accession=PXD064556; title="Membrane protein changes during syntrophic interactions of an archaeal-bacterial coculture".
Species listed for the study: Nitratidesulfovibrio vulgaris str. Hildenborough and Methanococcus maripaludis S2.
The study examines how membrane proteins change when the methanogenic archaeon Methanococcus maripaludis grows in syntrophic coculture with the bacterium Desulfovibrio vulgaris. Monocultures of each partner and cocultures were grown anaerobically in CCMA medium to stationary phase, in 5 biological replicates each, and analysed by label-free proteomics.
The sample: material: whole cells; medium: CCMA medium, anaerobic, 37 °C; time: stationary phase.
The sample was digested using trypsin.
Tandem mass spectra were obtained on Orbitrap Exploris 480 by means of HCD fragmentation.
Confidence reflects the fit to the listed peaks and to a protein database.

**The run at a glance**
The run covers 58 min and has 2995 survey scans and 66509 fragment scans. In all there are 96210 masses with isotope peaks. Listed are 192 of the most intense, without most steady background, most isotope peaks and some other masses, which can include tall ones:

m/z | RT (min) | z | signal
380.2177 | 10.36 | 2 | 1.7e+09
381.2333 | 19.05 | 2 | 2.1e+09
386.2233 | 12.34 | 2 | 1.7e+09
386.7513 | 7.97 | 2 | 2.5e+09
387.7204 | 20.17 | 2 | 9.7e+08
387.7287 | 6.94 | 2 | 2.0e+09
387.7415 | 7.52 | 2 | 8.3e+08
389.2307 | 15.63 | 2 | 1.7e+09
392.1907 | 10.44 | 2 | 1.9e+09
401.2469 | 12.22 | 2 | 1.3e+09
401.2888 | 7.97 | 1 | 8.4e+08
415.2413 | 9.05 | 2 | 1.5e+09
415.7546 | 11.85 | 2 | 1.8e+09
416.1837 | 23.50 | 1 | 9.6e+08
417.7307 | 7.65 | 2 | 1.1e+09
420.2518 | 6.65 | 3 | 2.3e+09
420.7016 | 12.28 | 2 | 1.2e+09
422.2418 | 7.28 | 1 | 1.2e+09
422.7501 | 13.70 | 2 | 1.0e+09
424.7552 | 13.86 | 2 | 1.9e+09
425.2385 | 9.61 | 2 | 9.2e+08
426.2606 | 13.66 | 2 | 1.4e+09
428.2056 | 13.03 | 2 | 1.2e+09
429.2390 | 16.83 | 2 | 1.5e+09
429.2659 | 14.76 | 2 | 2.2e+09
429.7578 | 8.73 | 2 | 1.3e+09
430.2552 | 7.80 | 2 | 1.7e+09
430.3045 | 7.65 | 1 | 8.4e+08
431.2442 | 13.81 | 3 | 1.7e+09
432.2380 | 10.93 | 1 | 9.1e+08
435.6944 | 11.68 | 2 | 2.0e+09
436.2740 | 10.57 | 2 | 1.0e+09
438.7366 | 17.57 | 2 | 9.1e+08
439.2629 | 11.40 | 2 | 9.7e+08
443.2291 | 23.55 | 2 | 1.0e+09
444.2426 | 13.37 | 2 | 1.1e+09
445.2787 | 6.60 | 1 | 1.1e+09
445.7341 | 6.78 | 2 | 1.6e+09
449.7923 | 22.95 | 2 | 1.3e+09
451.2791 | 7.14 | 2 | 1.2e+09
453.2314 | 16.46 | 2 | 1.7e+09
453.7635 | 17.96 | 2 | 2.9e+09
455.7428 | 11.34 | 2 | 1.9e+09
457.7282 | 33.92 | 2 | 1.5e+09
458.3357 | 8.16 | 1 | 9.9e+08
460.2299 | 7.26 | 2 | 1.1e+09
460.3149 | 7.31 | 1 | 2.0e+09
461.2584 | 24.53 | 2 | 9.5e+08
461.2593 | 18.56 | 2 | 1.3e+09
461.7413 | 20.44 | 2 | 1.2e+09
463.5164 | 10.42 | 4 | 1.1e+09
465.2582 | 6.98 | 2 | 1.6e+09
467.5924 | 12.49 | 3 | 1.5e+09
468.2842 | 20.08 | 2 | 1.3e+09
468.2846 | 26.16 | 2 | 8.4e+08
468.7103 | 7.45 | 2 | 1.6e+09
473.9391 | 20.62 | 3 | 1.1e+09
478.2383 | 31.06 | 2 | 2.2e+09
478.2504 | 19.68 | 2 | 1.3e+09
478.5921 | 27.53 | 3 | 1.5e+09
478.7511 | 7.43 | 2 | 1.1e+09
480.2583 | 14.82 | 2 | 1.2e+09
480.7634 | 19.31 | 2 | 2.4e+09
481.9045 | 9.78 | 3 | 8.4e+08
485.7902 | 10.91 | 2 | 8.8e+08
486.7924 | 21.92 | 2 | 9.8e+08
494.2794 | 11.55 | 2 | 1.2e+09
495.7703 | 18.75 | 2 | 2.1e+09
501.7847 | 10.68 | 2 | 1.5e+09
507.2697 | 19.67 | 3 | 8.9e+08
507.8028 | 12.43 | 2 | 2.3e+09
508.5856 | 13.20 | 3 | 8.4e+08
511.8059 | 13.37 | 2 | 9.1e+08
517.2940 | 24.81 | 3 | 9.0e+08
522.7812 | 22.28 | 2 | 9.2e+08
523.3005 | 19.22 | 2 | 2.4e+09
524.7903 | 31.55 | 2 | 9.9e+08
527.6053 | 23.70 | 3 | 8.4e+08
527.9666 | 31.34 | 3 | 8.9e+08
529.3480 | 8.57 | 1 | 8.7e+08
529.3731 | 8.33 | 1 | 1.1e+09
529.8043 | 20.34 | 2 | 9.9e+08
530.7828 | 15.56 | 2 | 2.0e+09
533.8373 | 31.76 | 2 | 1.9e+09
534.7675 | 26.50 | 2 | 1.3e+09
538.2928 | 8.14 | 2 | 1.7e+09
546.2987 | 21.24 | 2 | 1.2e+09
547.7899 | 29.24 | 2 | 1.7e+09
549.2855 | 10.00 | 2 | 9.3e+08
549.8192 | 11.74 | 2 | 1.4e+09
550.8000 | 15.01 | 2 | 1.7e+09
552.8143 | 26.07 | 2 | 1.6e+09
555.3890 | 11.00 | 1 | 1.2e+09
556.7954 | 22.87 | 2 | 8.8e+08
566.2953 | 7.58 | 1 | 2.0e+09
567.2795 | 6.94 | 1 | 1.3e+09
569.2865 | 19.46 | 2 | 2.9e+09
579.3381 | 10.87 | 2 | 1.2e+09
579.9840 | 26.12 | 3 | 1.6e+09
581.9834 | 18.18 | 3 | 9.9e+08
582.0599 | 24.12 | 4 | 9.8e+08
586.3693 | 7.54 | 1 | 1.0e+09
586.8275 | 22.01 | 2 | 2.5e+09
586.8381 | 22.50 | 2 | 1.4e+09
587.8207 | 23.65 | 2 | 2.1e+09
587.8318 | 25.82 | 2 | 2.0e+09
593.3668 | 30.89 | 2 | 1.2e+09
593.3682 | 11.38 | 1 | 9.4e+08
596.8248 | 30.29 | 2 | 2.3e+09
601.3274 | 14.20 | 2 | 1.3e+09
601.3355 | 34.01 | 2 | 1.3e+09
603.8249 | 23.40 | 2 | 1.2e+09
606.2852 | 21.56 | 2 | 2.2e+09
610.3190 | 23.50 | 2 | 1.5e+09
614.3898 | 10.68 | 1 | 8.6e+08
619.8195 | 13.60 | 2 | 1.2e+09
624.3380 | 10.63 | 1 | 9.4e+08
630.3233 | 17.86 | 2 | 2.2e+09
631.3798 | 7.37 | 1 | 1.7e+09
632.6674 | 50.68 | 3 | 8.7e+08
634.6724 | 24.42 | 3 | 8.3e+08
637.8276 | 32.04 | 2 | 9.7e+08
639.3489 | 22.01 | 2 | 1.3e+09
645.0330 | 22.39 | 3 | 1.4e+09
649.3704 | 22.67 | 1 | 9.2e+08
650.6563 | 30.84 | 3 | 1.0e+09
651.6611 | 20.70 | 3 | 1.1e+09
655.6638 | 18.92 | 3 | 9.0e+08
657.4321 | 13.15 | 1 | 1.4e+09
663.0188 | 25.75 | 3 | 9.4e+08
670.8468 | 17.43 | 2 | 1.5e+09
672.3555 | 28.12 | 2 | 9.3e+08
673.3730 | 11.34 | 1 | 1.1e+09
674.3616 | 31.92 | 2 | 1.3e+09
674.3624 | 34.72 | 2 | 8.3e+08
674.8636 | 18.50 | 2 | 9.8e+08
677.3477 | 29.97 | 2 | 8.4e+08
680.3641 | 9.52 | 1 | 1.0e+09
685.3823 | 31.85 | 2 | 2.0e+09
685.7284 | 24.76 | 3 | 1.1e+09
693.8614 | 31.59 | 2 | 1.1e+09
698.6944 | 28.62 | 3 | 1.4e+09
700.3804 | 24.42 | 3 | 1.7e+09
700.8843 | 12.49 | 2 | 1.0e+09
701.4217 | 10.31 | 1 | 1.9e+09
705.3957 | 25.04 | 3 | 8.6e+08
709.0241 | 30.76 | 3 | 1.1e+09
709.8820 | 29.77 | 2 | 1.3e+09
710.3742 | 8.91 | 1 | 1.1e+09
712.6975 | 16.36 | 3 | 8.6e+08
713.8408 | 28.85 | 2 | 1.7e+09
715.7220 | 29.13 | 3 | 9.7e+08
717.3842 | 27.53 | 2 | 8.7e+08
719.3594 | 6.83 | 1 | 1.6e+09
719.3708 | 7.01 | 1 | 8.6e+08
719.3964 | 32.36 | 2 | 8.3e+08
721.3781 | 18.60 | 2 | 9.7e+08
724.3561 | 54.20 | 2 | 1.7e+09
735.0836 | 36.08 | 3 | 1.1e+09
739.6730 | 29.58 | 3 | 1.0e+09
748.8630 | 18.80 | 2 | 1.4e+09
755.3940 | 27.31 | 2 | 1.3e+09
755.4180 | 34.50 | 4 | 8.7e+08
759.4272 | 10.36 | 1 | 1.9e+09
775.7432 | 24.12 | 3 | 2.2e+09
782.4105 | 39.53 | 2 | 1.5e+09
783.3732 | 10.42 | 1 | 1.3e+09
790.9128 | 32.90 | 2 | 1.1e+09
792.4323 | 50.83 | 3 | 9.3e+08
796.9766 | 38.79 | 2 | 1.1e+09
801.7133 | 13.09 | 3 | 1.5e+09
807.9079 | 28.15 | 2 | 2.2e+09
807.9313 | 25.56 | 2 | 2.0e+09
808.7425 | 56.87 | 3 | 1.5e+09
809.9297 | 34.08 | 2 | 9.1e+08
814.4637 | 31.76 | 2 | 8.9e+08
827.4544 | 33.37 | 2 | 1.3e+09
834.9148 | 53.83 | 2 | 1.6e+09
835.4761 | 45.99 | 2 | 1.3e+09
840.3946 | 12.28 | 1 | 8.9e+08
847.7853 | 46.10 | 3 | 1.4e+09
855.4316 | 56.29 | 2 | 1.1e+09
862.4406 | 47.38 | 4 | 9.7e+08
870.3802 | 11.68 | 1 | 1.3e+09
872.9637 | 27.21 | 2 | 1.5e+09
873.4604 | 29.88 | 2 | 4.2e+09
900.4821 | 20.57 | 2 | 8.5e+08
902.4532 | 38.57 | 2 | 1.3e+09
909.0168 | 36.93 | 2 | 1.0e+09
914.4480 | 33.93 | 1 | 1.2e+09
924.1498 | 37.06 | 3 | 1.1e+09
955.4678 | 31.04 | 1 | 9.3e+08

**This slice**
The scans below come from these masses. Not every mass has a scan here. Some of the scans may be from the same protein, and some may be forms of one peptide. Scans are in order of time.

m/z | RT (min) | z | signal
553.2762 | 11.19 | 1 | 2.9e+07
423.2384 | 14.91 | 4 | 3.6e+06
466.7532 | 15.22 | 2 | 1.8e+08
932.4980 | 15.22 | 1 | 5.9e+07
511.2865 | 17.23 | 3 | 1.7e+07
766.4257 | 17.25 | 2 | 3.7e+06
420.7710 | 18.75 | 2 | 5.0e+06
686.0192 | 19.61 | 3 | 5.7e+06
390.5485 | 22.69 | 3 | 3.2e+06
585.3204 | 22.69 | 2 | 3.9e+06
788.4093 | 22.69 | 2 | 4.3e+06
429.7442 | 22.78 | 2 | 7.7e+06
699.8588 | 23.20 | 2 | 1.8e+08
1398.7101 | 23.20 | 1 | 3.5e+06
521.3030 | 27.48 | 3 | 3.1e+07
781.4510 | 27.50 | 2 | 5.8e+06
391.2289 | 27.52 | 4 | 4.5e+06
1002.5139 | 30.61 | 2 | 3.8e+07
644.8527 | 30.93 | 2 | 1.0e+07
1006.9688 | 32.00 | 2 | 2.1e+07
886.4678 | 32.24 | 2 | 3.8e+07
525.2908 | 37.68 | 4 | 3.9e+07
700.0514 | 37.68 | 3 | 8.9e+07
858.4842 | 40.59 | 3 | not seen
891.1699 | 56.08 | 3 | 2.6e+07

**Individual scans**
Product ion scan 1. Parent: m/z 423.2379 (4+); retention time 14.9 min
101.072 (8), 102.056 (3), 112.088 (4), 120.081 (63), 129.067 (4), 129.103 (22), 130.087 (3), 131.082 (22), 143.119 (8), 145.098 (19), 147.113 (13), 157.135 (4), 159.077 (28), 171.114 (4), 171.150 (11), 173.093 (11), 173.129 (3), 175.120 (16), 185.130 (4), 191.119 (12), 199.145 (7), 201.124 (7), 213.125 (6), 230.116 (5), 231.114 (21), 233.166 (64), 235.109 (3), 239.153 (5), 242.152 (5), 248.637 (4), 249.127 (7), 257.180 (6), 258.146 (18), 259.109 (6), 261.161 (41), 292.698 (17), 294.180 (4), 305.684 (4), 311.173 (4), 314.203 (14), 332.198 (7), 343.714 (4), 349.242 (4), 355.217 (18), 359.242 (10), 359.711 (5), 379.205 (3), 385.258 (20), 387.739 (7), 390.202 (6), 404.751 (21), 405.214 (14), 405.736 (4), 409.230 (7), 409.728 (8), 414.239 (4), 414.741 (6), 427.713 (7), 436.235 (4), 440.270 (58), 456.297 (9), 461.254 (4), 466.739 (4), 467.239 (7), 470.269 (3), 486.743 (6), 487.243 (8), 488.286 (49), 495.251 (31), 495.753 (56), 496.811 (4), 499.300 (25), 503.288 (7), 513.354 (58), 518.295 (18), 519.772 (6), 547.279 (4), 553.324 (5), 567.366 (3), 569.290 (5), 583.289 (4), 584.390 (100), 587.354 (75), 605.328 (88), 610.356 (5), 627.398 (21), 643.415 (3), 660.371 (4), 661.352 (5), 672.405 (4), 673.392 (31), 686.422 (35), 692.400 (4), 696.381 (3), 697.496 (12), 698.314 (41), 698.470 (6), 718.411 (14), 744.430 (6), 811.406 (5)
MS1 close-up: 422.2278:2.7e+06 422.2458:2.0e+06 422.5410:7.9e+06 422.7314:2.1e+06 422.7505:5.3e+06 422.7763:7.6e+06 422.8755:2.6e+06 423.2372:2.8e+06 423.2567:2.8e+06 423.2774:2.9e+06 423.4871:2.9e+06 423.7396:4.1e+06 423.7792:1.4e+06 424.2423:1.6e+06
Sequences that fit:
1. VRPDDDIAVGALHRR (60%)
2. VRPDDDLAVGALHRR (30%)
Fragment assignments for the first candidate: imm R-NH3 at 112.09 | b2-NH3++ at 120.08 | y1 at 175.12 | b2-NH3 at 239.15 | y6++ at 355.22 | y7++ at 404.75 | y8++ at 440.27 | y9++ at 496.81 | b10++ at 519.77 | b5 at 583.29 | y6-NH3 at 692.40 | b6 at 698.31 | b7 at 811.41

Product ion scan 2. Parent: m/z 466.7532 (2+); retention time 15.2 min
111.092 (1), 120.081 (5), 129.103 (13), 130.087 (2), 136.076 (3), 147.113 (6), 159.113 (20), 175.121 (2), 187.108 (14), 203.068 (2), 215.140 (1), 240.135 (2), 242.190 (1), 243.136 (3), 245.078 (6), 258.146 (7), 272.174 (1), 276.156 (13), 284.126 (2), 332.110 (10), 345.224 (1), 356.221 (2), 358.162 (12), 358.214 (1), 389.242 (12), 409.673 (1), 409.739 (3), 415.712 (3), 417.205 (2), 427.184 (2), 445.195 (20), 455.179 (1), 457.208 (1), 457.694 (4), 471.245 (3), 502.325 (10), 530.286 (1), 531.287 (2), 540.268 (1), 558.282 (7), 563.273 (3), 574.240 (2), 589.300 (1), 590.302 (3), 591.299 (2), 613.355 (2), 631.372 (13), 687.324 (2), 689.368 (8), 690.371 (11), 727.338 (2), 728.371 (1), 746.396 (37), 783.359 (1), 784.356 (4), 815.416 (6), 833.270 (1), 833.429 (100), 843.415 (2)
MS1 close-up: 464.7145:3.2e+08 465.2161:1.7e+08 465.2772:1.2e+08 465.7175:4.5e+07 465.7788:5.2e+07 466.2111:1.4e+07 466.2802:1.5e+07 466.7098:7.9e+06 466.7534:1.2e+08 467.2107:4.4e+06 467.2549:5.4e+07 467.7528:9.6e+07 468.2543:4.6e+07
Sequences that fit:
1. VSDELIEK (99%)
Fragment assignments: y1-H2O at 129.10 | y1-NH3 at 130.09 | y1 at 147.11 | a2 at 159.11 | b2 at 187.11 | internal SD at 203.07 | internal EL-CO at 215.14 | internal EL at 243.14 | internal DE at 245.08 | y2-H2O at 258.15 | y2 at 276.16 | b3-H2O at 284.13 | internal SDE at 332.11 | internal ELI at 356.22 | internal DEL at 358.16 | y3 at 389.24 | internal SDEL at 445.20 | internal DELI at 471.25 | y4 at 502.33 | y5-H2O at 613.36 | y5 at 631.37 | y6 at 746.40 | y7-H2O at 815.42 | y7 at 833.43

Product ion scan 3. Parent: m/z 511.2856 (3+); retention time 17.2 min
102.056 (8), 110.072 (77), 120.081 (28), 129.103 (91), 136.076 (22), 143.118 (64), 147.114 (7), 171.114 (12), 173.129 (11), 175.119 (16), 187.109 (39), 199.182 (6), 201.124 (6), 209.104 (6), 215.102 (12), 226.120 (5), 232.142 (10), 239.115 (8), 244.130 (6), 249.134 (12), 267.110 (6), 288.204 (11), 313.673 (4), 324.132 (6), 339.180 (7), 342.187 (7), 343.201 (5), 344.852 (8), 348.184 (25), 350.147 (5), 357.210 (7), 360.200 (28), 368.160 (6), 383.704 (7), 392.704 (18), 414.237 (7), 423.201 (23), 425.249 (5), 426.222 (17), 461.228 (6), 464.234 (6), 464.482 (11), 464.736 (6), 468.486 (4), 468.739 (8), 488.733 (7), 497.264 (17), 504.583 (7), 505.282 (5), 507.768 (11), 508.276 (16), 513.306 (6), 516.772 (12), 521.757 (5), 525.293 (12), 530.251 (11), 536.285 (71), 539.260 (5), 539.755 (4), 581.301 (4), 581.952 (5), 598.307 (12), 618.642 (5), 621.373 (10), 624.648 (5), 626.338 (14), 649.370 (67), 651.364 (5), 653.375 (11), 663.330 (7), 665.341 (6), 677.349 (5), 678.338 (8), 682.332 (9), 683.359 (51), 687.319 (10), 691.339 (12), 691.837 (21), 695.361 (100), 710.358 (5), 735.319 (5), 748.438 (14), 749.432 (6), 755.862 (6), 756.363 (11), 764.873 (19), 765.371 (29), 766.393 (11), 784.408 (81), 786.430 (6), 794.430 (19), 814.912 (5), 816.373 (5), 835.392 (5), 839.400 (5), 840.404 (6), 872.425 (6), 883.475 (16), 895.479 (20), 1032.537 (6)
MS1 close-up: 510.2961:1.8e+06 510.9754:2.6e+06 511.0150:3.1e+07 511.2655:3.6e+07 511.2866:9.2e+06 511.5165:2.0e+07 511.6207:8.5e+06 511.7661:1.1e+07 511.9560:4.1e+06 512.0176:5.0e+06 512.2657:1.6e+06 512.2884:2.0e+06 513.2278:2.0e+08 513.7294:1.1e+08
Sequences that fit:
1. HADVLLVTGTVNHR (99%)
Fragment assignments: imm H at 110.07 | y1 at 175.12 | b2 at 209.10 | y5++ at 313.67 | b3 at 324.13 | y6++ at 342.19 | y7-H2O++ at 383.70 | y7++ at 392.70 | b4 at 423.20 | b8++ at 425.25 | y3 at 426.22 | parent-H2O+++ at 505.28 | y4 at 525.29 | b5 at 536.29 | a6 at 621.37 | y5 at 626.34 | b6 at 649.37 | y12-H2O++ at 653.38 | y6 at 683.36 | b7 at 748.44 | y7-H2O at 766.39 | y7 at 784.41 | y8 at 883.48
Likely co-fragmented peptide: AVKDVFGYEHTVPTHQGR (4+, m/z 511.02): b2 at 171.11 | y2 at 232.14 | y3 at 360.20 | b4 at 414.24 | b5 at 513.31 | y5 at 598.31 | y6 at 695.36 | y7 at 794.43 | y8 at 895.48 | y9 at 1032.54

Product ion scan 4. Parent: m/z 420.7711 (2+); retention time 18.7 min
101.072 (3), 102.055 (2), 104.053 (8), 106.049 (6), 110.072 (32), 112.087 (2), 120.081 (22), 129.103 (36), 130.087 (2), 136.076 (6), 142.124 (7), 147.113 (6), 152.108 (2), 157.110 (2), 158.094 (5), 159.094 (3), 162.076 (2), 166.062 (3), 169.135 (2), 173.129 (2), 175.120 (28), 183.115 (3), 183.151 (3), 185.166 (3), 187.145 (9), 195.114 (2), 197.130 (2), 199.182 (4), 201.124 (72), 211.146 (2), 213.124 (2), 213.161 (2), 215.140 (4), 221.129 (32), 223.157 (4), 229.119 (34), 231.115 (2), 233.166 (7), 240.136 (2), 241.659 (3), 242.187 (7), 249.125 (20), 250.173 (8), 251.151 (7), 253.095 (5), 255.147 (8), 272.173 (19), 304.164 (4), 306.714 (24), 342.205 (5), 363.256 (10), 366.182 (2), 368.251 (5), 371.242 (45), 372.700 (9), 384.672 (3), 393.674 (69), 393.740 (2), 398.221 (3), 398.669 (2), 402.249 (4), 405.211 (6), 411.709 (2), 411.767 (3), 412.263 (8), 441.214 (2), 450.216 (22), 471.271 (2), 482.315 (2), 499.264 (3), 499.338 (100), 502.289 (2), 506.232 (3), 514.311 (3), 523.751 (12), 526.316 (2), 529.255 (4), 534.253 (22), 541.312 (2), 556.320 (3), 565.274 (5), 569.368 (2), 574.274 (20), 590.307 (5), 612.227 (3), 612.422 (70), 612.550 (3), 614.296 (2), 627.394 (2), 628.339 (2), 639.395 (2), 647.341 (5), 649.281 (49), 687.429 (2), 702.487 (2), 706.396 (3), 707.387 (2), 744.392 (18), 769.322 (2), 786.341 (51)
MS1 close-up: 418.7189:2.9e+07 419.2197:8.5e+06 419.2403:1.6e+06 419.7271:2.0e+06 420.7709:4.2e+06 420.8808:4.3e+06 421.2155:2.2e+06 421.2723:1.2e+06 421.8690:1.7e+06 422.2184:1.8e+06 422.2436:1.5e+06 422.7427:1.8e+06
Sequences that fit:
1. DLLKVPR (99%)
Fragment assignments: imm R-NH3 at 112.09 | y1-H2O at 157.11 | y1-NH3 at 158.09 | internal VP-CO at 169.14 | y1 at 175.12 | internal VP at 197.13 | a2 at 201.12 | b2 at 229.12 | y4-NH3++ at 241.66 | internal LK at 242.19 | y4++ at 250.17 | y2-NH3 at 255.15 | y2 at 272.17 | y5++ at 306.71 | b3 at 342.21 | y6++ at 363.26 | y3 at 371.24 | parent-H2O++ at 411.77 | y4-NH3 at 482.32 | y4 at 499.34 | b5 at 569.37 | y5 at 612.42
Likely co-fragmented peptide: ITFLHDETER (3+, m/z 420.88): b2 at 215.14 | y2 at 304.16 | y3 at 405.21 | y4 at 534.25 | y5 at 649.28 | y6 at 786.34

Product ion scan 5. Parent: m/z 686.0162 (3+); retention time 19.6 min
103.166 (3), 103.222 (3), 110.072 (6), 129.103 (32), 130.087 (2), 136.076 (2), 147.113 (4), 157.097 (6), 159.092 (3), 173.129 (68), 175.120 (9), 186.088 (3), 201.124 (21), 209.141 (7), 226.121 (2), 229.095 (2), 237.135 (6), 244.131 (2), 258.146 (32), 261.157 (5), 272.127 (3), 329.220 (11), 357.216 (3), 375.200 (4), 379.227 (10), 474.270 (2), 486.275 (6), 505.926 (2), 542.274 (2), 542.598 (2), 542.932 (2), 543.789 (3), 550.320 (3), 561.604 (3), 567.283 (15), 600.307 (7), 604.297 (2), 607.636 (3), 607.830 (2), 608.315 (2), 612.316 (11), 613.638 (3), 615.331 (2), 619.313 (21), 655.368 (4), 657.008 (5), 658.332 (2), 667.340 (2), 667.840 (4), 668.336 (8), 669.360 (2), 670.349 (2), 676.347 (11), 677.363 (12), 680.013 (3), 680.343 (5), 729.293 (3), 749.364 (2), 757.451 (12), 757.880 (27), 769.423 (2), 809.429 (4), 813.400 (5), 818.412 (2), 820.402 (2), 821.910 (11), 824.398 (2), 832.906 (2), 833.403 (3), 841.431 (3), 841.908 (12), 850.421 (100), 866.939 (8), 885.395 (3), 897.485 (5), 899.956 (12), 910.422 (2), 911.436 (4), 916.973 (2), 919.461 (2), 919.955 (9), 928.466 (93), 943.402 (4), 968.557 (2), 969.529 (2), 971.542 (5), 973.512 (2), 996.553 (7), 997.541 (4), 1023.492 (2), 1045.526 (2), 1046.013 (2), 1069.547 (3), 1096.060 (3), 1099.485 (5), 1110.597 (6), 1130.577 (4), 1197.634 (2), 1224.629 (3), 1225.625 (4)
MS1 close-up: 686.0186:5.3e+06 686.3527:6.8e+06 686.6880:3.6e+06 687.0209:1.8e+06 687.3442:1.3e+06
Sequences that fit:
1. SLGVGQYQHDVDQNALRR (99%)
Fragment assignments: imm H at 110.07 | internal GV-CO at 129.10 | imm Y at 136.08 | internal GV at 157.10 | a2 at 173.13 | y1 at 175.12 | internal GQ at 186.09 | b2 at 201.12 | b3 at 258.15 | a4 at 329.22 | b4 at 357.22 | y6++ at 379.23 | y8++ at 486.28 | y9++ at 543.79 | y15+++ at 600.31 | y10++ at 612.32 | y16+++ at 619.31 | y17+++ at 657.01 | y11-H2O++ at 667.34 | y11-NH3++ at 667.84 | y11++ at 676.35 | parent-H2O+++ at 680.01 | parent-NH3+++ at 680.34 | y12-NH3++ at 749.36 | y6 at 757.45 | y12++ at 757.88 | y13-NH3++ at 813.40 | y13++ at 821.91 | y14-NH3++ at 841.91 | y14++ at 850.42 | y15++ at 899.96 | y16-H2O++ at 919.46 | y16-NH3++ at 919.96 | y16++ at 928.47 | y8 at 971.54 | y9-NH3 at 1069.55

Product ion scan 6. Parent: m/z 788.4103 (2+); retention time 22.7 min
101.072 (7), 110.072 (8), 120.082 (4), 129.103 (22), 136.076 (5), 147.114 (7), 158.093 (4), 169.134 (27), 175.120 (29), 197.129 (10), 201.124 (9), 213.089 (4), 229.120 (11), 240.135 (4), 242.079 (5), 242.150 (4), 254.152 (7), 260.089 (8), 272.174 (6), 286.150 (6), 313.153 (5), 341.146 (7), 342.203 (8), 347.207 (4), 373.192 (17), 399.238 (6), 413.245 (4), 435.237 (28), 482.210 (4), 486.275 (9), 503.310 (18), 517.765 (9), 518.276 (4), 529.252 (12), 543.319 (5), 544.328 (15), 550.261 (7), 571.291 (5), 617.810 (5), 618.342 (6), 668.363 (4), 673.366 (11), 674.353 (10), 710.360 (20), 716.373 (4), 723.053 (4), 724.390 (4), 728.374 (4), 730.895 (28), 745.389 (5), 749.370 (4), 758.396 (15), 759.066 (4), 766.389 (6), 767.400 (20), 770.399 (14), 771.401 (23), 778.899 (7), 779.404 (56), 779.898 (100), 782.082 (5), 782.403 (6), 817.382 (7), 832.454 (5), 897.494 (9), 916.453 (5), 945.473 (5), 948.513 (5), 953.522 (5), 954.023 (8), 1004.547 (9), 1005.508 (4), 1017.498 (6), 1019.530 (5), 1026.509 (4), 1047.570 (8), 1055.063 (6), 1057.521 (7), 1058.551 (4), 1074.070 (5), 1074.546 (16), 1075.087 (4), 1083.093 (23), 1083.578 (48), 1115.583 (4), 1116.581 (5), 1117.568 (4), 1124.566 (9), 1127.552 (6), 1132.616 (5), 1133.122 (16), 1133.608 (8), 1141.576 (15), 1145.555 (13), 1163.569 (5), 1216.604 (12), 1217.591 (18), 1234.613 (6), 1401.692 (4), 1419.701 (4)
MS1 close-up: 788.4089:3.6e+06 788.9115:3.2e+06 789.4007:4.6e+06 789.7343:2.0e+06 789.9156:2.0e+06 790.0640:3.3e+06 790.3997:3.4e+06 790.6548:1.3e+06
Sequences that fit:
1. DIIAETVSEDRATR (98%)
Fragment assignments: y1-NH3 at 158.09 | y1 at 175.12 | a2 at 201.12 | b2 at 229.12 | b3 at 342.20 | y3 at 347.21 | b4 at 413.25 | y4-NH3 at 486.28 | y4 at 503.31 | y9++ at 517.77 | y11++ at 617.81 | y5 at 618.34 | y12++ at 674.35 | b7-H2O at 724.39 | y13++ at 730.90 | parent-H2O++ at 779.40 | parent-NH3++ at 779.90 | y7-NH3 at 817.38 | y8-NH3 at 916.45 | y9-NH3 at 1017.50 | y10-H2O at 1145.56 | y10 at 1163.57 | y11-H2O at 1216.60 | y11-NH3 at 1217.59 | y11 at 1234.61 | b13 at 1401.69

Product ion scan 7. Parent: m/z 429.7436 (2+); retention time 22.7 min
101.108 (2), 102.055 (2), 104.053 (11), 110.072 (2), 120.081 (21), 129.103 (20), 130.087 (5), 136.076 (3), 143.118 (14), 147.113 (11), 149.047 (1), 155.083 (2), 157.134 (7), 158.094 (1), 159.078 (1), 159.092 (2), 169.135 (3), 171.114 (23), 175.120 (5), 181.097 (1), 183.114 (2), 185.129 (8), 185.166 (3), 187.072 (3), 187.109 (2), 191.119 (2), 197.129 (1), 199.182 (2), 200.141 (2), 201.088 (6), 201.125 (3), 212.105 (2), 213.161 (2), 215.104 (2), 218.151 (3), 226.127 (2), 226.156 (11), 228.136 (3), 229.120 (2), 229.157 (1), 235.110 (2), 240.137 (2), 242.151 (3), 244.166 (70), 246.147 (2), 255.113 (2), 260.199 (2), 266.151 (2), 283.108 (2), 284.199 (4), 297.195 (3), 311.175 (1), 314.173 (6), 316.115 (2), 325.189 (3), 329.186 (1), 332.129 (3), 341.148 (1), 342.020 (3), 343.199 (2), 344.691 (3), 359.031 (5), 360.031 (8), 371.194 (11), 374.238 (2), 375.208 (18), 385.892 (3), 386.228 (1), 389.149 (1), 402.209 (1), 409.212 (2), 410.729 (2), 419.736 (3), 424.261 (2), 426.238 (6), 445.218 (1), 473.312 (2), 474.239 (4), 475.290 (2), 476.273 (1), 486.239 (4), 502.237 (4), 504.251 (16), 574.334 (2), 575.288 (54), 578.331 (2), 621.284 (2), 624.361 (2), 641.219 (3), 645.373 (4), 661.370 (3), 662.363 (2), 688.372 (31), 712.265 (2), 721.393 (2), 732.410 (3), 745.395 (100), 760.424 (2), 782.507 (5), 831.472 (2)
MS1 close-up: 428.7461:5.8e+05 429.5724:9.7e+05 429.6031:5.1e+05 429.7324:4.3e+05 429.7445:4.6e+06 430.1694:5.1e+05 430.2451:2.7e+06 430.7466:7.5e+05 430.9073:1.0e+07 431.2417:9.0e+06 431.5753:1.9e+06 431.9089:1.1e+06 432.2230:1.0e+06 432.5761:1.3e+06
Sequences that fit:
1. LGLAEMPK (99%)
Fragment assignments: imm K at 101.11 | imm E at 102.06 | imm M at 104.05 | y1-H2O at 129.10 | y1-NH3 at 130.09 | a2 at 143.12 | y1 at 147.11 | internal LA-CO at 157.13 | b2 at 171.11 | internal LA at 185.13 | internal AE at 201.09 | y2-H2O at 226.16 | internal GLA at 242.15 | y2 at 244.17 | b3 at 284.20 | internal LAE at 314.17 | internal AEM at 332.13 | y6++ at 344.69 | internal GLAE at 371.19 | y3 at 375.21 | y4-H2O at 486.24 | y4 at 504.25 | y5 at 575.29 | y6 at 688.37 | y7 at 745.40

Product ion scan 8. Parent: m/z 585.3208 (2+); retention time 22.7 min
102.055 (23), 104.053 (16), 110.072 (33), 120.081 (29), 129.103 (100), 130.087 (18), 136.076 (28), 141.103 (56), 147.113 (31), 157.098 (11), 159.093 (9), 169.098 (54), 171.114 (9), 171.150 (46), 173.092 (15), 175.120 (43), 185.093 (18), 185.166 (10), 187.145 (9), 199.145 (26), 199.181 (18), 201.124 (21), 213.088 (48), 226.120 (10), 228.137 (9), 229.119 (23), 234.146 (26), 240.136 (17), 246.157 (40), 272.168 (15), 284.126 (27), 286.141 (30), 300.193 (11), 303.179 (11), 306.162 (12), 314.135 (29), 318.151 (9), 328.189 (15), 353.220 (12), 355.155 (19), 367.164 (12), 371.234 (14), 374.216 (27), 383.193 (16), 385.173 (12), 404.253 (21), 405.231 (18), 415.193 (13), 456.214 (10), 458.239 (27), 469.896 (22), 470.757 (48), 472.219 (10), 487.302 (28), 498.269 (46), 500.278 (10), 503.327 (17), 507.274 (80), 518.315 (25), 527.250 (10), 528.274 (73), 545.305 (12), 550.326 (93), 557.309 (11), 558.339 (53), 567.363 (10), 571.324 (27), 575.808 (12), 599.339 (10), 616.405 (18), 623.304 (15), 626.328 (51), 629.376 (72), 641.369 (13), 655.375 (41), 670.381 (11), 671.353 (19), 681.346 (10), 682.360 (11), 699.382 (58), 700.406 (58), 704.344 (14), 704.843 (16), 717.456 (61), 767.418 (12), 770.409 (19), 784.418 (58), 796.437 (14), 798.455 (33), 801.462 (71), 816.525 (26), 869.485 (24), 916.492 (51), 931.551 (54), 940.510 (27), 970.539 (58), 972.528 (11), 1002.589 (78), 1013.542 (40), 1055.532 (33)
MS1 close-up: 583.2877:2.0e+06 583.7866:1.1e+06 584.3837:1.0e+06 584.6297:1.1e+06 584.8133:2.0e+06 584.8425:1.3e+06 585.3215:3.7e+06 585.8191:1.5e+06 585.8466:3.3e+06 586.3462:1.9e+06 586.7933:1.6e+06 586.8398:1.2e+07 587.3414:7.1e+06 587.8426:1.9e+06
Sequences that fit:
1. GVPDTAAALAGAR (99%)
Fragment assignments: a2 at 129.10 | b2 at 157.10 | y1 at 175.12 | y2 at 246.16 | y3 at 303.18 | internal PDT at 314.14 | y4 at 374.22 | internal PDTA at 385.17 | internal PDTAA at 456.21 | y5 at 487.30 | y11-H2O++ at 498.27 | y11++ at 507.27 | internal PDTAAA at 527.25 | y6 at 558.34 | y7 at 629.38 | y9 at 801.46 | y10 at 916.49 | y11 at 1013.54
Likely co-fragmented peptide: APADVTLVAVSK (2+, m/z 585.85): y1 at 147.11 | b2 at 169.10 | y2 at 234.15 | b3 at 240.14 | y4 at 404.25 | y6 at 616.41 | y7 at 717.46 | y8 at 816.53 | y9 at 931.55 | y10 at 1002.59

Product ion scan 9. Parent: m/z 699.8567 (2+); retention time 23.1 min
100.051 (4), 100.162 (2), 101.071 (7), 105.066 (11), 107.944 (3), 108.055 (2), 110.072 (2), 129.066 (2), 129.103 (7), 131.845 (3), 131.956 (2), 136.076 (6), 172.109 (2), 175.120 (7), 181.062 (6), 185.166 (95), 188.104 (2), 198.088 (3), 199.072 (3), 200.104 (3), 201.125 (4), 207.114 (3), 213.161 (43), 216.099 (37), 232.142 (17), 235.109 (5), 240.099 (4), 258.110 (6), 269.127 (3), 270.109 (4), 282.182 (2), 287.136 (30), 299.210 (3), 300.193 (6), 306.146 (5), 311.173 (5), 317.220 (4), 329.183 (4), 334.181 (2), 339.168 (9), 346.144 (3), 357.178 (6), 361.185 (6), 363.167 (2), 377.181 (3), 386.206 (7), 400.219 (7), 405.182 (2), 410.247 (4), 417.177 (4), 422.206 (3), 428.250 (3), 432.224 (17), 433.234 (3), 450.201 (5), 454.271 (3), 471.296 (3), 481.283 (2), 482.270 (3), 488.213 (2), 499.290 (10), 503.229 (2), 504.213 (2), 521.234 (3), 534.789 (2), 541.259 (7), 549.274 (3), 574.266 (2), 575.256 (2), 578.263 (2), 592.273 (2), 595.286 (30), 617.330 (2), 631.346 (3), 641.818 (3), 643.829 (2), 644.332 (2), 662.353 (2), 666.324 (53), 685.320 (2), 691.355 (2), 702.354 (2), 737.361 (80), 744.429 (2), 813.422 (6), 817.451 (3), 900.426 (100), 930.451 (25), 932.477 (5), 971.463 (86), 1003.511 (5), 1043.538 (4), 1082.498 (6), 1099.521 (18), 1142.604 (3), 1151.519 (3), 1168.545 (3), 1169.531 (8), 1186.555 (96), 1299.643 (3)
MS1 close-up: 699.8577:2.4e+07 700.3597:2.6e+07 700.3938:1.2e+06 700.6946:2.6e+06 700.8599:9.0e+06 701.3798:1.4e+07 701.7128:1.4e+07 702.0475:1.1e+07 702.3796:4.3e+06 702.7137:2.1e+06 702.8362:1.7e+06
Sequences that fit:
1. VISQAYAAYAEGR (99%)
Fragment assignments: imm Q at 101.07 | imm Y at 136.08 | internal QA-CO at 172.11 | y1 at 175.12 | a2 at 185.17 | internal SQ-CO at 188.10 | internal SQ-H2O at 198.09 | internal QA at 200.10 | internal IS at 201.13 | internal AY-CO at 207.11 | b2 at 213.16 | internal SQ at 216.10 | y2 at 232.14 | internal AY at 235.11 | internal AEG-H2O at 240.10 | internal AEG at 258.11 | internal SQA-H2O at 269.13 | b3-H2O at 282.18 | internal SQA at 287.14 | b3 at 300.19 | internal AYA at 306.15 | internal ISQ-H2O at 311.17 | internal ISQ at 329.18 | y3 at 361.19 | internal QAY at 363.17 | internal AYAA at 377.18 | internal ISQA at 400.22 | b4 at 428.25 | y4 at 432.22 | internal SQAY at 450.20 | a5 at 471.30 | b5-H2O at 481.28 | b5 at 499.29 | y10-H2O++ at 541.26 | y5-NH3 at 578.26 | y5 at 595.29 | b6 at 662.35 | y6 at 666.32 | y7 at 737.36 | y8 at 900.43 | y9 at 971.46 | y10-NH3 at 1082.50 | y10 at 1099.52 | y11-H2O at 1168.55 | y11-NH3 at 1169.53 | y11 at 1186.56 | y12 at 1299.64

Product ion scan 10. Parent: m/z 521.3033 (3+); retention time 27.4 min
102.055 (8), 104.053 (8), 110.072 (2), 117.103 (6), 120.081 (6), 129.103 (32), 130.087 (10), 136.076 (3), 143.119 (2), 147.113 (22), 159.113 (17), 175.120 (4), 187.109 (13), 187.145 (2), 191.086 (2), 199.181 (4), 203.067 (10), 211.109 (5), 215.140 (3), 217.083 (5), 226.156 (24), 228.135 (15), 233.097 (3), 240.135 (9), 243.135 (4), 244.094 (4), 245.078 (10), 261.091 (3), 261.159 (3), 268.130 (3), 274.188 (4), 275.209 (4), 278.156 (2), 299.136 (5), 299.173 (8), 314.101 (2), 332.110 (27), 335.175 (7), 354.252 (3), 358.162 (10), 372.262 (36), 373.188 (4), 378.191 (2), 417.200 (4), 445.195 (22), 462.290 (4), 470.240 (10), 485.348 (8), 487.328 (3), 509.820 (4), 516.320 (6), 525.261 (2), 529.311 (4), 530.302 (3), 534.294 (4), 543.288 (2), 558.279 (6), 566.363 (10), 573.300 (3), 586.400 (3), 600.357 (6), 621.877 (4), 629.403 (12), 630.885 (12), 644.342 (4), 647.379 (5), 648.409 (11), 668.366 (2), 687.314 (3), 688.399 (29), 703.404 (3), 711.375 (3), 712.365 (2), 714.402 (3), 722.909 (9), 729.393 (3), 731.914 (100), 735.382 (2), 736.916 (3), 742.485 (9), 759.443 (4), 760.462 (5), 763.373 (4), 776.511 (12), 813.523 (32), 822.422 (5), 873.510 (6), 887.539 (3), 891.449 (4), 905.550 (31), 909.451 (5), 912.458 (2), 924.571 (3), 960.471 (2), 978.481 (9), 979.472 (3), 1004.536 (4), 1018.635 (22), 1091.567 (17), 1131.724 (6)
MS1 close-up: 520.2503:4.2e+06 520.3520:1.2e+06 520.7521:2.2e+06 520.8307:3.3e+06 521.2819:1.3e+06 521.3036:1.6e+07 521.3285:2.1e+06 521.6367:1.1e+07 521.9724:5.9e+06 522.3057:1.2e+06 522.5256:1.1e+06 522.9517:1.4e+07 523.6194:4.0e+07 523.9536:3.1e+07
Relative to scan 2, this peptide measures about 629.40 Da heavier. Shared peaks include that scan's b2 and y1. Moved by the same mass: that scan's y2 to 905.55 (y7 here), y3 to 1018.64 (y8 here), y4 to 1131.72 (y9 here).
Sequences that fit:
1. VSDELIEKYLPKK (99%)
Fragment assignments: imm E at 102.06 | y1-H2O at 129.10 | y1-NH3 at 130.09 | imm Y at 136.08 | y1 at 147.11 | a2 at 159.11 | b2 at 187.11 | internal SD at 203.07 | internal EL-CO at 215.14 | internal DE-CO at 217.08 | internal PK at 226.16 | internal EL at 243.14 | internal DE at 245.08 | y2 at 275.21 | internal SDE-H2O at 314.10 | internal SDE at 332.11 | y3-H2O at 354.25 | internal DEL at 358.16 | y3 at 372.26 | internal SDEL at 445.20 | y4 at 485.35 | y8++ at 509.82 | internal IEKY at 534.29 | y9++ at 566.36 | y10-H2O++ at 621.88 | y10++ at 630.89 | b11++ at 644.34 | y5 at 648.41 | y11++ at 688.40 | y12-H2O++ at 722.91 | y12++ at 731.91 | y6 at 776.51 | y7-H2O at 887.54 | y7 at 905.55 | y8 at 1018.64 | y9 at 1131.72

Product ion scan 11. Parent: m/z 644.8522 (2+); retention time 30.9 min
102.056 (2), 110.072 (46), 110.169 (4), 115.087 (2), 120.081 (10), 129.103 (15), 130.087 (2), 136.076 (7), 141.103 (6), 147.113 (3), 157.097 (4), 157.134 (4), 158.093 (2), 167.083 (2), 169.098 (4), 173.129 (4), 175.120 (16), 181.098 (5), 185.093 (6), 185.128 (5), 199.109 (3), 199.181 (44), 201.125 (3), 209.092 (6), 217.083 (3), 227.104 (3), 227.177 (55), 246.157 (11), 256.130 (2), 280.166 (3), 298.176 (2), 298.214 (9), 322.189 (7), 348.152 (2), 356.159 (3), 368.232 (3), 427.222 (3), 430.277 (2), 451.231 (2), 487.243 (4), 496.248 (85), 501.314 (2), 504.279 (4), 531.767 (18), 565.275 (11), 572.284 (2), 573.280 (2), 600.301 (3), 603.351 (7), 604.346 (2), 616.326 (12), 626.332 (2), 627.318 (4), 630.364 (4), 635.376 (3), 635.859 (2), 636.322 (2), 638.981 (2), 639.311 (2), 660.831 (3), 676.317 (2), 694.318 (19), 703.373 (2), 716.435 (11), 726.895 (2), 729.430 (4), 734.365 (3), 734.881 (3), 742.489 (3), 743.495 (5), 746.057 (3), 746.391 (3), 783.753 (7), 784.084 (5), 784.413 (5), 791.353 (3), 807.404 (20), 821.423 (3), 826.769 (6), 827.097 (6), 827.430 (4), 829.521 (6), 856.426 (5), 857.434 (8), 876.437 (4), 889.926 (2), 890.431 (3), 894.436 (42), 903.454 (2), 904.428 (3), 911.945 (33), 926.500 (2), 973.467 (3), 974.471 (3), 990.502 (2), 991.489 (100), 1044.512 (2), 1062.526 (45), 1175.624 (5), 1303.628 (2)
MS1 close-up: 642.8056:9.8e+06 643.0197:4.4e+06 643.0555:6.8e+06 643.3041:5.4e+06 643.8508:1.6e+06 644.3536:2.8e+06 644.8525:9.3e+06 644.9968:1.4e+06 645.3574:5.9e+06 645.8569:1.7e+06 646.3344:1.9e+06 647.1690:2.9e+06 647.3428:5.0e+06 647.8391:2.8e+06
Sequences that fit:
1. LLAPSLENEFR (99%)
Fragment assignments: imm E at 102.06 | imm F at 120.08 | internal AP-CO at 141.10 | internal PS-CO at 157.10 | internal LA-CO at 157.13 | y1-NH3 at 158.09 | internal PS-H2O at 167.08 | internal AP at 169.10 | internal SL-CO at 173.13 | y1 at 175.12 | internal PS at 185.09 | internal LA at 185.13 | a2 at 199.18 | internal SL at 201.13 | b2 at 227.18 | internal APS at 256.13 | internal PSL-H2O at 280.17 | internal PSL at 298.18 | b3 at 298.21 | y2 at 322.19 | internal PSLE at 427.22 | y3 at 451.23 | y8-H2O++ at 487.24 | y8++ at 496.25 | y9++ at 531.77 | y4 at 565.28 | y5 at 694.32 | y6 at 807.40 | y7 at 894.44 | y8-NH3 at 974.47 | y8 at 991.49 | y9-H2O at 1044.51 | y9 at 1062.53

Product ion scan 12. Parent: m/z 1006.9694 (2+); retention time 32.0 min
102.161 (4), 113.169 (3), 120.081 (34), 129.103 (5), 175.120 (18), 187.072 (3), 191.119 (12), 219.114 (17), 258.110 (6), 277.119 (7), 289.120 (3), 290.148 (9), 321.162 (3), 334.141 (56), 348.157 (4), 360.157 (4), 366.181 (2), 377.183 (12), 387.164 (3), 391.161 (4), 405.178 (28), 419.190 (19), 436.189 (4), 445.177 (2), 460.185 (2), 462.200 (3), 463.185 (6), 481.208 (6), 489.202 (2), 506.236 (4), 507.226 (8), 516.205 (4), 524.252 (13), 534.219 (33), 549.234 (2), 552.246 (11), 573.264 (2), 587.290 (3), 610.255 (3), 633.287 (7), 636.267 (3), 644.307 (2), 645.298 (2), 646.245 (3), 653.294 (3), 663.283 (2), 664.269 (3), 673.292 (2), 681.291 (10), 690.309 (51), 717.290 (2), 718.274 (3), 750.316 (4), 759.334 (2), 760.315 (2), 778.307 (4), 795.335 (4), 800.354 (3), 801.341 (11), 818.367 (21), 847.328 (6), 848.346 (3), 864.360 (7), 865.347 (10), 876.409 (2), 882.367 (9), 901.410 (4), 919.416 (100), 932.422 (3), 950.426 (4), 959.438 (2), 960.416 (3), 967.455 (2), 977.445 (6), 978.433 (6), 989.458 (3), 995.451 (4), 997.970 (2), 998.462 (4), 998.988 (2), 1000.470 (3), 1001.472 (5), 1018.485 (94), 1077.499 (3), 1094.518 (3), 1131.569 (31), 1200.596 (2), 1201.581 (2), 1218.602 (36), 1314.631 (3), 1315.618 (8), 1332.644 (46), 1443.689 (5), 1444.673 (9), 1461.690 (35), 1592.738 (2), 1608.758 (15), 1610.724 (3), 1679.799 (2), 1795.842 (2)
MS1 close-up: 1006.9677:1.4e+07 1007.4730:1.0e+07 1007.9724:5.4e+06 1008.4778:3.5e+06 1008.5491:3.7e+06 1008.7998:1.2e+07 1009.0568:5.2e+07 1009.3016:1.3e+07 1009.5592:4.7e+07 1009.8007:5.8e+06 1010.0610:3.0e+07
Sequences that fit:
1. FADAFENSIVTQGVDEDR (99%)
Fragment assignments: imm F at 120.08 | y1 at 175.12 | internal AD at 187.07 | a2 at 191.12 | b2 at 219.11 | internal ADA at 258.11 | internal FE at 277.12 | y2 at 290.15 | b3 at 334.14 | internal AFE at 348.16 | a4 at 377.18 | b4-H2O at 387.16 | internal FEN at 391.16 | b4 at 405.18 | y3 at 419.19 | internal AFEN at 462.20 | internal DAFE at 463.19 | y4-H2O at 516.21 | a5 at 524.25 | y4 at 534.22 | b5 at 552.25 | y5 at 633.29 | a6 at 653.29 | b6-H2O at 663.28 | b6 at 681.29 | y6 at 690.31 | b7-NH3 at 778.31 | b7 at 795.34 | y7-H2O at 800.35 | y7-NH3 at 801.34 | y7 at 818.37 | b8-H2O at 864.36 | b8-NH3 at 865.35 | b8 at 882.37 | y8-H2O at 901.41 | y8 at 919.42 | a9 at 967.46 | b9-H2O at 977.45 | b9-NH3 at 978.43 | b9 at 995.45 | parent-H2O++ at 997.97 | parent-NH3++ at 998.46 | y9-H2O at 1000.47 | y9 at 1018.49 | b10-NH3 at 1077.50 | b10 at 1094.52 | y10 at 1131.57 | y11-H2O at 1200.60 | y11-NH3 at 1201.58 | y11 at 1218.60 | y12-H2O at 1314.63 | y12-NH3 at 1315.62 | y12 at 1332.64 | y13-H2O at 1443.69 | y13-NH3 at 1444.67 | y13 at 1461.69 | y14 at 1608.76 | y15 at 1679.80

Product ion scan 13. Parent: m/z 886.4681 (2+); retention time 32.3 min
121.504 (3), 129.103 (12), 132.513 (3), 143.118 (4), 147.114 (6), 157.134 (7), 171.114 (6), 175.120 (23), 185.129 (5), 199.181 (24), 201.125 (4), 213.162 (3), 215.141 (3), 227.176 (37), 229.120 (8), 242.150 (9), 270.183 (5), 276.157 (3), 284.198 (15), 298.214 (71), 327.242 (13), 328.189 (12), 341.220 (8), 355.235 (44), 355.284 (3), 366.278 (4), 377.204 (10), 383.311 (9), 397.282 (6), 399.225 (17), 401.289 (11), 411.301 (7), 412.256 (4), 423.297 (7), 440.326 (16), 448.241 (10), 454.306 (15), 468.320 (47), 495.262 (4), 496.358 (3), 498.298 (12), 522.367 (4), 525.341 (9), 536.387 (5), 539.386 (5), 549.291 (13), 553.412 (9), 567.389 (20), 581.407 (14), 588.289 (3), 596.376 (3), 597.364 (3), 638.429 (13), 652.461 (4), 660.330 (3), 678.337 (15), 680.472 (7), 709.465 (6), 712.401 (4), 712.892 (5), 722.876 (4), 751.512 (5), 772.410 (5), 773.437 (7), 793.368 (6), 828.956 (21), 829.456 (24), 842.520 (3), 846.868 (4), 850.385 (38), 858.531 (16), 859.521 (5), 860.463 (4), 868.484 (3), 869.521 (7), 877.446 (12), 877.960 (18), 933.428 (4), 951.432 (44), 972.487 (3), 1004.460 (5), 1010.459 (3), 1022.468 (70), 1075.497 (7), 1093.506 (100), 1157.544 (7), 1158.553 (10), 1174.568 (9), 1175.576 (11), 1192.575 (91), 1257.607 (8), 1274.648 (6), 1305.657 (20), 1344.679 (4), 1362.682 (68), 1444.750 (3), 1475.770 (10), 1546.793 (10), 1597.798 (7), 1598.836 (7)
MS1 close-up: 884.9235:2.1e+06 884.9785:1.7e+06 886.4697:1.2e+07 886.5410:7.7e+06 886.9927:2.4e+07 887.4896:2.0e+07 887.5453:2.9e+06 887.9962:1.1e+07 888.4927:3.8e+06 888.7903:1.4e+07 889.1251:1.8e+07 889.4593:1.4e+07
Sequences that fit:
1. DLVAVVGEEALTERDR (99%)
Fragment assignments: y1 at 175.12 | a2 at 201.13 | b2 at 229.12 | b3 at 328.19 | b4 at 399.23 | y8++ at 495.26 | b5 at 498.30 | y10++ at 588.29 | b6 at 597.36 | y13++ at 722.88 | y14++ at 772.41 | y15++ at 828.96 | y15++ M+1 at 829.46 | y7 at 860.46 | parent-NH3++ at 877.96 | y8-NH3 at 972.49 | y10-H2O at 1157.54 | y10-NH3 at 1158.55 | y10 at 1175.58 | y11-NH3 at 1257.61 | y11 at 1274.65 | y13 at 1444.75 | b15 at 1597.80
Likely co-fragmented peptide: LIAIGIVAATGDETATEK (2+, m/z 886.99): y1 at 147.11 | b2 at 227.18 | y2 at 276.16 | b3 at 298.21 | y3 at 377.20 | b4 at 411.30 | y4 at 448.24 | b5 at 468.32 | y5 at 549.29 | b6 at 581.41 | y6 at 678.34 | b7 at 680.47 | b8 at 751.51 | y7 at 793.37 | y8 at 850.39 | y9 at 951.43 | y10 at 1022.47 | y11 at 1093.51 | y12 at 1192.58 | y13 at 1305.66 | y14 at 1362.68 | y15 at 1475.77

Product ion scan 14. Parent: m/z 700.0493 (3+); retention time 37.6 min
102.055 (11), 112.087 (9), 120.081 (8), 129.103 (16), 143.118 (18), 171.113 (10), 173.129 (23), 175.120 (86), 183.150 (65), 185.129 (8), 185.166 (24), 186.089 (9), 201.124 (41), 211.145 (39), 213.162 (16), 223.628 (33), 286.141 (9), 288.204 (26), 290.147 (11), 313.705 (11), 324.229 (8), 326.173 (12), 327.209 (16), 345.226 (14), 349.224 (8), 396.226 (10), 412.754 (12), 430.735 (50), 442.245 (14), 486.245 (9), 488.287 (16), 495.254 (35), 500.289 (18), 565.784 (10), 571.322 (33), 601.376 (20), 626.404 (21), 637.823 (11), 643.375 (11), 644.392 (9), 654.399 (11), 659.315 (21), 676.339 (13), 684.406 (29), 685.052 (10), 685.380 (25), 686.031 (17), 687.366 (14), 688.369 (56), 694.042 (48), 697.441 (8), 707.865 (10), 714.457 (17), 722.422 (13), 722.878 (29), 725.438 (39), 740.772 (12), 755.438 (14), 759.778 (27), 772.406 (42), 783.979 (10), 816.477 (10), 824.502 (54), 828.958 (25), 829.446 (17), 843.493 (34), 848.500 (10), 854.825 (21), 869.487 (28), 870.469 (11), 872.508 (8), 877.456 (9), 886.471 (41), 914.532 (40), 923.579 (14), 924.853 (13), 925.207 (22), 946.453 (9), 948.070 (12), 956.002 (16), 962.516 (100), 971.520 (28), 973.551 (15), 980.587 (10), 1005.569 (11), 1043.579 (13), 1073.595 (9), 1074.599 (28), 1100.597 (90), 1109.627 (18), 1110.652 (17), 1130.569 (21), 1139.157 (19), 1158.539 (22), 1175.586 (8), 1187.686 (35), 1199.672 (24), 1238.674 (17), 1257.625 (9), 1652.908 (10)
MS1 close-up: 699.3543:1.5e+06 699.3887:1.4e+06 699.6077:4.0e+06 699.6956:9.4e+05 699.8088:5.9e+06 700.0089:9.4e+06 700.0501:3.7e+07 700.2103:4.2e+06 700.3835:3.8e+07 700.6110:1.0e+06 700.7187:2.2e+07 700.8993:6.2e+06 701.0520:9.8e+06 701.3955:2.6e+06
Relative to scan 13, this peptide measures about 326.20 Da heavier. The peaks in common include that scan's y1, y8++, y10, y13++, y14++ and y15++. Moved by the same mass: that scan's b3 to 654.40 (b6 here), b4 to 725.44 (b7 here), b5 to 824.50 (b8 here), b6 to 923.58 (b9 here).
Sequences that fit:
1. GLRDLVAVVGEEALTERDR (99%)
Fragment assignments: imm E at 102.06 | imm R-NH3 at 112.09 | a2 at 143.12 | b2 at 171.11 | y1 at 175.12 | internal AL at 185.13 | internal LV-CO at 185.17 | internal LV at 213.16 | y3++ at 223.63 | internal VGE at 286.14 | y2 at 290.15 | b3 at 327.21 | b8++ at 412.75 | y7++ at 430.74 | b4 at 442.25 | y8-H2O++ at 486.25 | y8++ at 495.25 | internal LTER at 500.29 | a6 at 626.40 | y11++ at 637.82 | b6 at 654.40 | y5-NH3 at 659.32 | y5 at 676.34 | y12++ at 687.37 | parent-H2O+++ at 694.04 | a7 at 697.44 | y13++ at 722.88 | b7 at 725.44 | y14++ at 772.41 | b8 at 824.50 | y15++ at 828.96 | y16-H2O++ at 877.46 | y16++ at 886.47 | b9 at 923.58 | y17-NH3++ at 956.00 | b18++ at 962.52 | b10 at 980.59 | b11 at 1109.63 | y10-NH3 at 1158.54 | y10 at 1175.59 | b12 at 1238.67 | y11-NH3 at 1257.63 | b16 at 1652.91
Likely co-fragmented peptide: SLVGEAEIIVVDR (2+, m/z 700.40): b2 at 201.12 | y4 at 488.29 | y6 at 714.46 | y7 at 843.49 | y8 at 914.53 | y9 at 1043.58 | y10 at 1100.60 | b11 at 1110.65 | y11 at 1199.67

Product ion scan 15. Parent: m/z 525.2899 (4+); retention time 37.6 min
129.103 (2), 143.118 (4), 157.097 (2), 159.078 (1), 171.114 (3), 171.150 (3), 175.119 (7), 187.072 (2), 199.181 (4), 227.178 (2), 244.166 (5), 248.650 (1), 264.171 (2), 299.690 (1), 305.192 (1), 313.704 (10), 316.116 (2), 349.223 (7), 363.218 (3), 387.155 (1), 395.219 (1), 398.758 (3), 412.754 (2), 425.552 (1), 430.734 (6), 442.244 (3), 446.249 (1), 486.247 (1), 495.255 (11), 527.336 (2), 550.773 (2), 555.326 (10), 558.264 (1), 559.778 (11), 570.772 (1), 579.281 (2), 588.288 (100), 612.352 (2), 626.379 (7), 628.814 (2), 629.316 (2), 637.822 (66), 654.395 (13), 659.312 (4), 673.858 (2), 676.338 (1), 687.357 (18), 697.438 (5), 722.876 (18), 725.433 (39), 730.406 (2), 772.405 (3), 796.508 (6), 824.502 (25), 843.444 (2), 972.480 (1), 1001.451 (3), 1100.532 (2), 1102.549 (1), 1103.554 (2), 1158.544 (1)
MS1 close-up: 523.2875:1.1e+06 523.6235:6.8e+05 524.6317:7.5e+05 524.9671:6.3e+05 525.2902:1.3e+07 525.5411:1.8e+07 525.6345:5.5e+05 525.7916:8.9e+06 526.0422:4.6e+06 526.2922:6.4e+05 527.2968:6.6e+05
Same neutral mass as scan 14, in a different charge state and at about the same time. Shared peaks include scan 14's y1, y5, y7++, y8++, y11++, y12++, y13++ and y14++.
Sequences that fit:
1. GLRDLVAVVGEEALTERDR (99%)
Fragment assignments: internal VG-CO at 129.10 | a2 at 143.12 | internal VG at 157.10 | internal GE-CO at 159.08 | b2 at 171.11 | y1 at 175.12 | internal GE at 187.07 | internal GEE at 316.12 | b7++ at 363.22 | internal GEEA at 387.16 | y6++ at 395.22 | b8++ at 412.75 | y11+++ at 425.55 | y7++ at 430.73 | b4 at 442.24 | y3 at 446.25 | y8-H2O++ at 486.25 | y8++ at 495.26 | y9-H2O++ at 550.77 | b5 at 555.33 | y4-NH3 at 558.26 | y9++ at 559.78 | y10-H2O++ at 579.28 | y10++ at 588.29 | y11-H2O++ at 628.81 | y11-H2O++ M+1 at 629.32 | y11++ at 637.82 | b6 at 654.40 | y5-NH3 at 659.31 | y5 at 676.34 | y12++ at 687.36 | a7 at 697.44 | y13++ at 722.88 | b7 at 725.43 | y14++ at 772.41 | a8 at 796.51 | b8 at 824.50 | y8-NH3 at 972.48 | y9-H2O at 1100.53 | y10-NH3 at 1158.54

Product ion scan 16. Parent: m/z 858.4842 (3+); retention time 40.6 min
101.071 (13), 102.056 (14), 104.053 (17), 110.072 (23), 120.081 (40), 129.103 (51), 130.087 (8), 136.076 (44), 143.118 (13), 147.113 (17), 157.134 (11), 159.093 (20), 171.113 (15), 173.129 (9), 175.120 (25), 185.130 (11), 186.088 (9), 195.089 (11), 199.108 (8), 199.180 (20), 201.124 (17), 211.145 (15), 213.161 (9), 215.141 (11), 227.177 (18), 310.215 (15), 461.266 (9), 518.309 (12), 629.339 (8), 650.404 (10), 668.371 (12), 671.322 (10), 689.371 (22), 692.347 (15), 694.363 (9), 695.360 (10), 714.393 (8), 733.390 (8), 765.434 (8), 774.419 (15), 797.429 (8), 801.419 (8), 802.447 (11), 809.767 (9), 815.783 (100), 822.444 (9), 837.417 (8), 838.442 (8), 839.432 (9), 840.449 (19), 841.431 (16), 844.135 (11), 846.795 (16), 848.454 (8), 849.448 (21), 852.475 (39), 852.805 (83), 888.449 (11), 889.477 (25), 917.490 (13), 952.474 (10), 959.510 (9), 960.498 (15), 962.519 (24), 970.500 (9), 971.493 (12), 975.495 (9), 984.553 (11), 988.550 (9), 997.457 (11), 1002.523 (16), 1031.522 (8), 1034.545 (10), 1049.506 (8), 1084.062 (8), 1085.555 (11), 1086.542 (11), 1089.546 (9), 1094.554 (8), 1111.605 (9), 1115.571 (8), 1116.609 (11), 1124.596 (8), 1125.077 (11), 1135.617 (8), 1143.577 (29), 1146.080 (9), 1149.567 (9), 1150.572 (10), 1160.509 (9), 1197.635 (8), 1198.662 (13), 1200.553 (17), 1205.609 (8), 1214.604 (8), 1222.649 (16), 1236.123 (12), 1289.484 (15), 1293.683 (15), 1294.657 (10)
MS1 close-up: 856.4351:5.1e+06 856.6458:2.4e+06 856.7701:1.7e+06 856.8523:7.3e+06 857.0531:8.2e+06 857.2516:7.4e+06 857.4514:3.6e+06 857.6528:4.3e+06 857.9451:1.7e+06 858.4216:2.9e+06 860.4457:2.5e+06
Relative to scan 15, the neutral mass is about 475.30 Da heavier. Shared peaks include scan 15's b2. Moved by the same mass, divided by the ion's charge: scan 15's y7++ to 668.37 (y11++ here), y9++ to 797.43 (y13++ here).
Sequences that fit:
1. GLRDLVAVVGEEALTERDRSFLK (90%)
Fragment assignments: imm E at 102.06 | imm F at 120.08 | y1-H2O at 129.10 | y1-NH3 at 130.09 | a2 at 143.12 | y1 at 147.11 | b2 at 171.11 | y7++ at 461.27 | y5 at 650.40 | y11++ at 668.37 | y6 at 765.43 | y13++ at 797.43 | parent-H2O+++ at 852.48 | parent-NH3+++ at 852.81 | y17++ at 960.50 | b18++ at 962.52 | b20++ at 1084.06 | y20-NH3++ at 1115.57

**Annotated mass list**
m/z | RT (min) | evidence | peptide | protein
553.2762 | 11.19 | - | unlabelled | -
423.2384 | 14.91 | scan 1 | VRPDDDIAVGALHRR (I or L uncertain) | S1 RNA binding domain protein (Q729V2)
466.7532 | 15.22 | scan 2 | VSDELIEK | atpB
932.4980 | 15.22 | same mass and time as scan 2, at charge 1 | VSDELIEK | atpB
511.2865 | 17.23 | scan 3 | HADVLLVTGTVNHR | Ech hydrogenase, subunit EchC, putative (Q72EY6)
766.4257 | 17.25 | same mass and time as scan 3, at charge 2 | HADVLLVTGTVNHR | Ech hydrogenase, subunit EchC, putative (Q72EY6)
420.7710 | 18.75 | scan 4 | DLLKVPR | S1 RNA binding domain protein (Q729V2)
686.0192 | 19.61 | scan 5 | SLGVGQYQHDVDQNALRR | S1 RNA binding domain protein (Q729V2)
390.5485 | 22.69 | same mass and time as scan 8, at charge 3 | GVPDTAAALAGAR | S1 RNA binding domain protein (Q729V2)
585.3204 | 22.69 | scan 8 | GVPDTAAALAGAR | S1 RNA binding domain protein (Q729V2)
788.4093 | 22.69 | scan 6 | DIIAETVSEDRATR | S1 RNA binding domain protein (Q729V2)
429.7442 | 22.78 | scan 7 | LGLAEMPK | Ech hydrogenase, subunit EchC, putative (Q72EY6)
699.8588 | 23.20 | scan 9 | VISQAYAAYAEGR | atpB
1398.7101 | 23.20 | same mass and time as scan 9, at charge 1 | VISQAYAAYAEGR | atpB
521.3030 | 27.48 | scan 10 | VSDELIEKYLPKK | atpB
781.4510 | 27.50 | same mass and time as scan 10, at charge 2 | VSDELIEKYLPKK | atpB
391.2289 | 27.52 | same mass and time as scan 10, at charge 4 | VSDELIEKYLPKK | atpB
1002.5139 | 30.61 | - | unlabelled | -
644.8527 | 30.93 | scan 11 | LLAPSLENEFR | S1 RNA binding domain protein (Q729V2)
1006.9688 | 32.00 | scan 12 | FADAFENSIVTQGVDEDR | atpB
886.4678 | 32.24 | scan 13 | DLVAVVGEEALTERDR | atpB
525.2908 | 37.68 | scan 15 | GLRDLVAVVGEEALTERDR | atpB
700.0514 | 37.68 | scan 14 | GLRDLVAVVGEEALTERDR | atpB
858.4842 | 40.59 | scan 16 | GLRDLVAVVGEEALTERDRSFLK | atpB
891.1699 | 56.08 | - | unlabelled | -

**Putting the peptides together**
- Scans 1, 4, 5, 6, 8 and 11: 6 peptides of S1 RNA binding domain protein (DVU_2246, Q729V2, Nitratidesulfovibrio vulgaris). These scans cover residues 155-181, 243-257, 284-294, 461-478 and 532-538 of its 723 residues.
- Scans 2, 9, 10, 12, 13, 14, 15 and 16: 7 peptides of A-type ATP synthase subunit B (atpB, Q6LYE6, Methanococcus maripaludis). These scans cover residues 373-426 and 450-462 of its 462 residues.
- Scans 3 and 7: 2 peptides of Ech hydrogenase, subunit EchC, putative (DVU_0432, Q72EY6, Nitratidesulfovibrio vulgaris). These scans cover residues 56-69 and 145-152 of its 157 residues.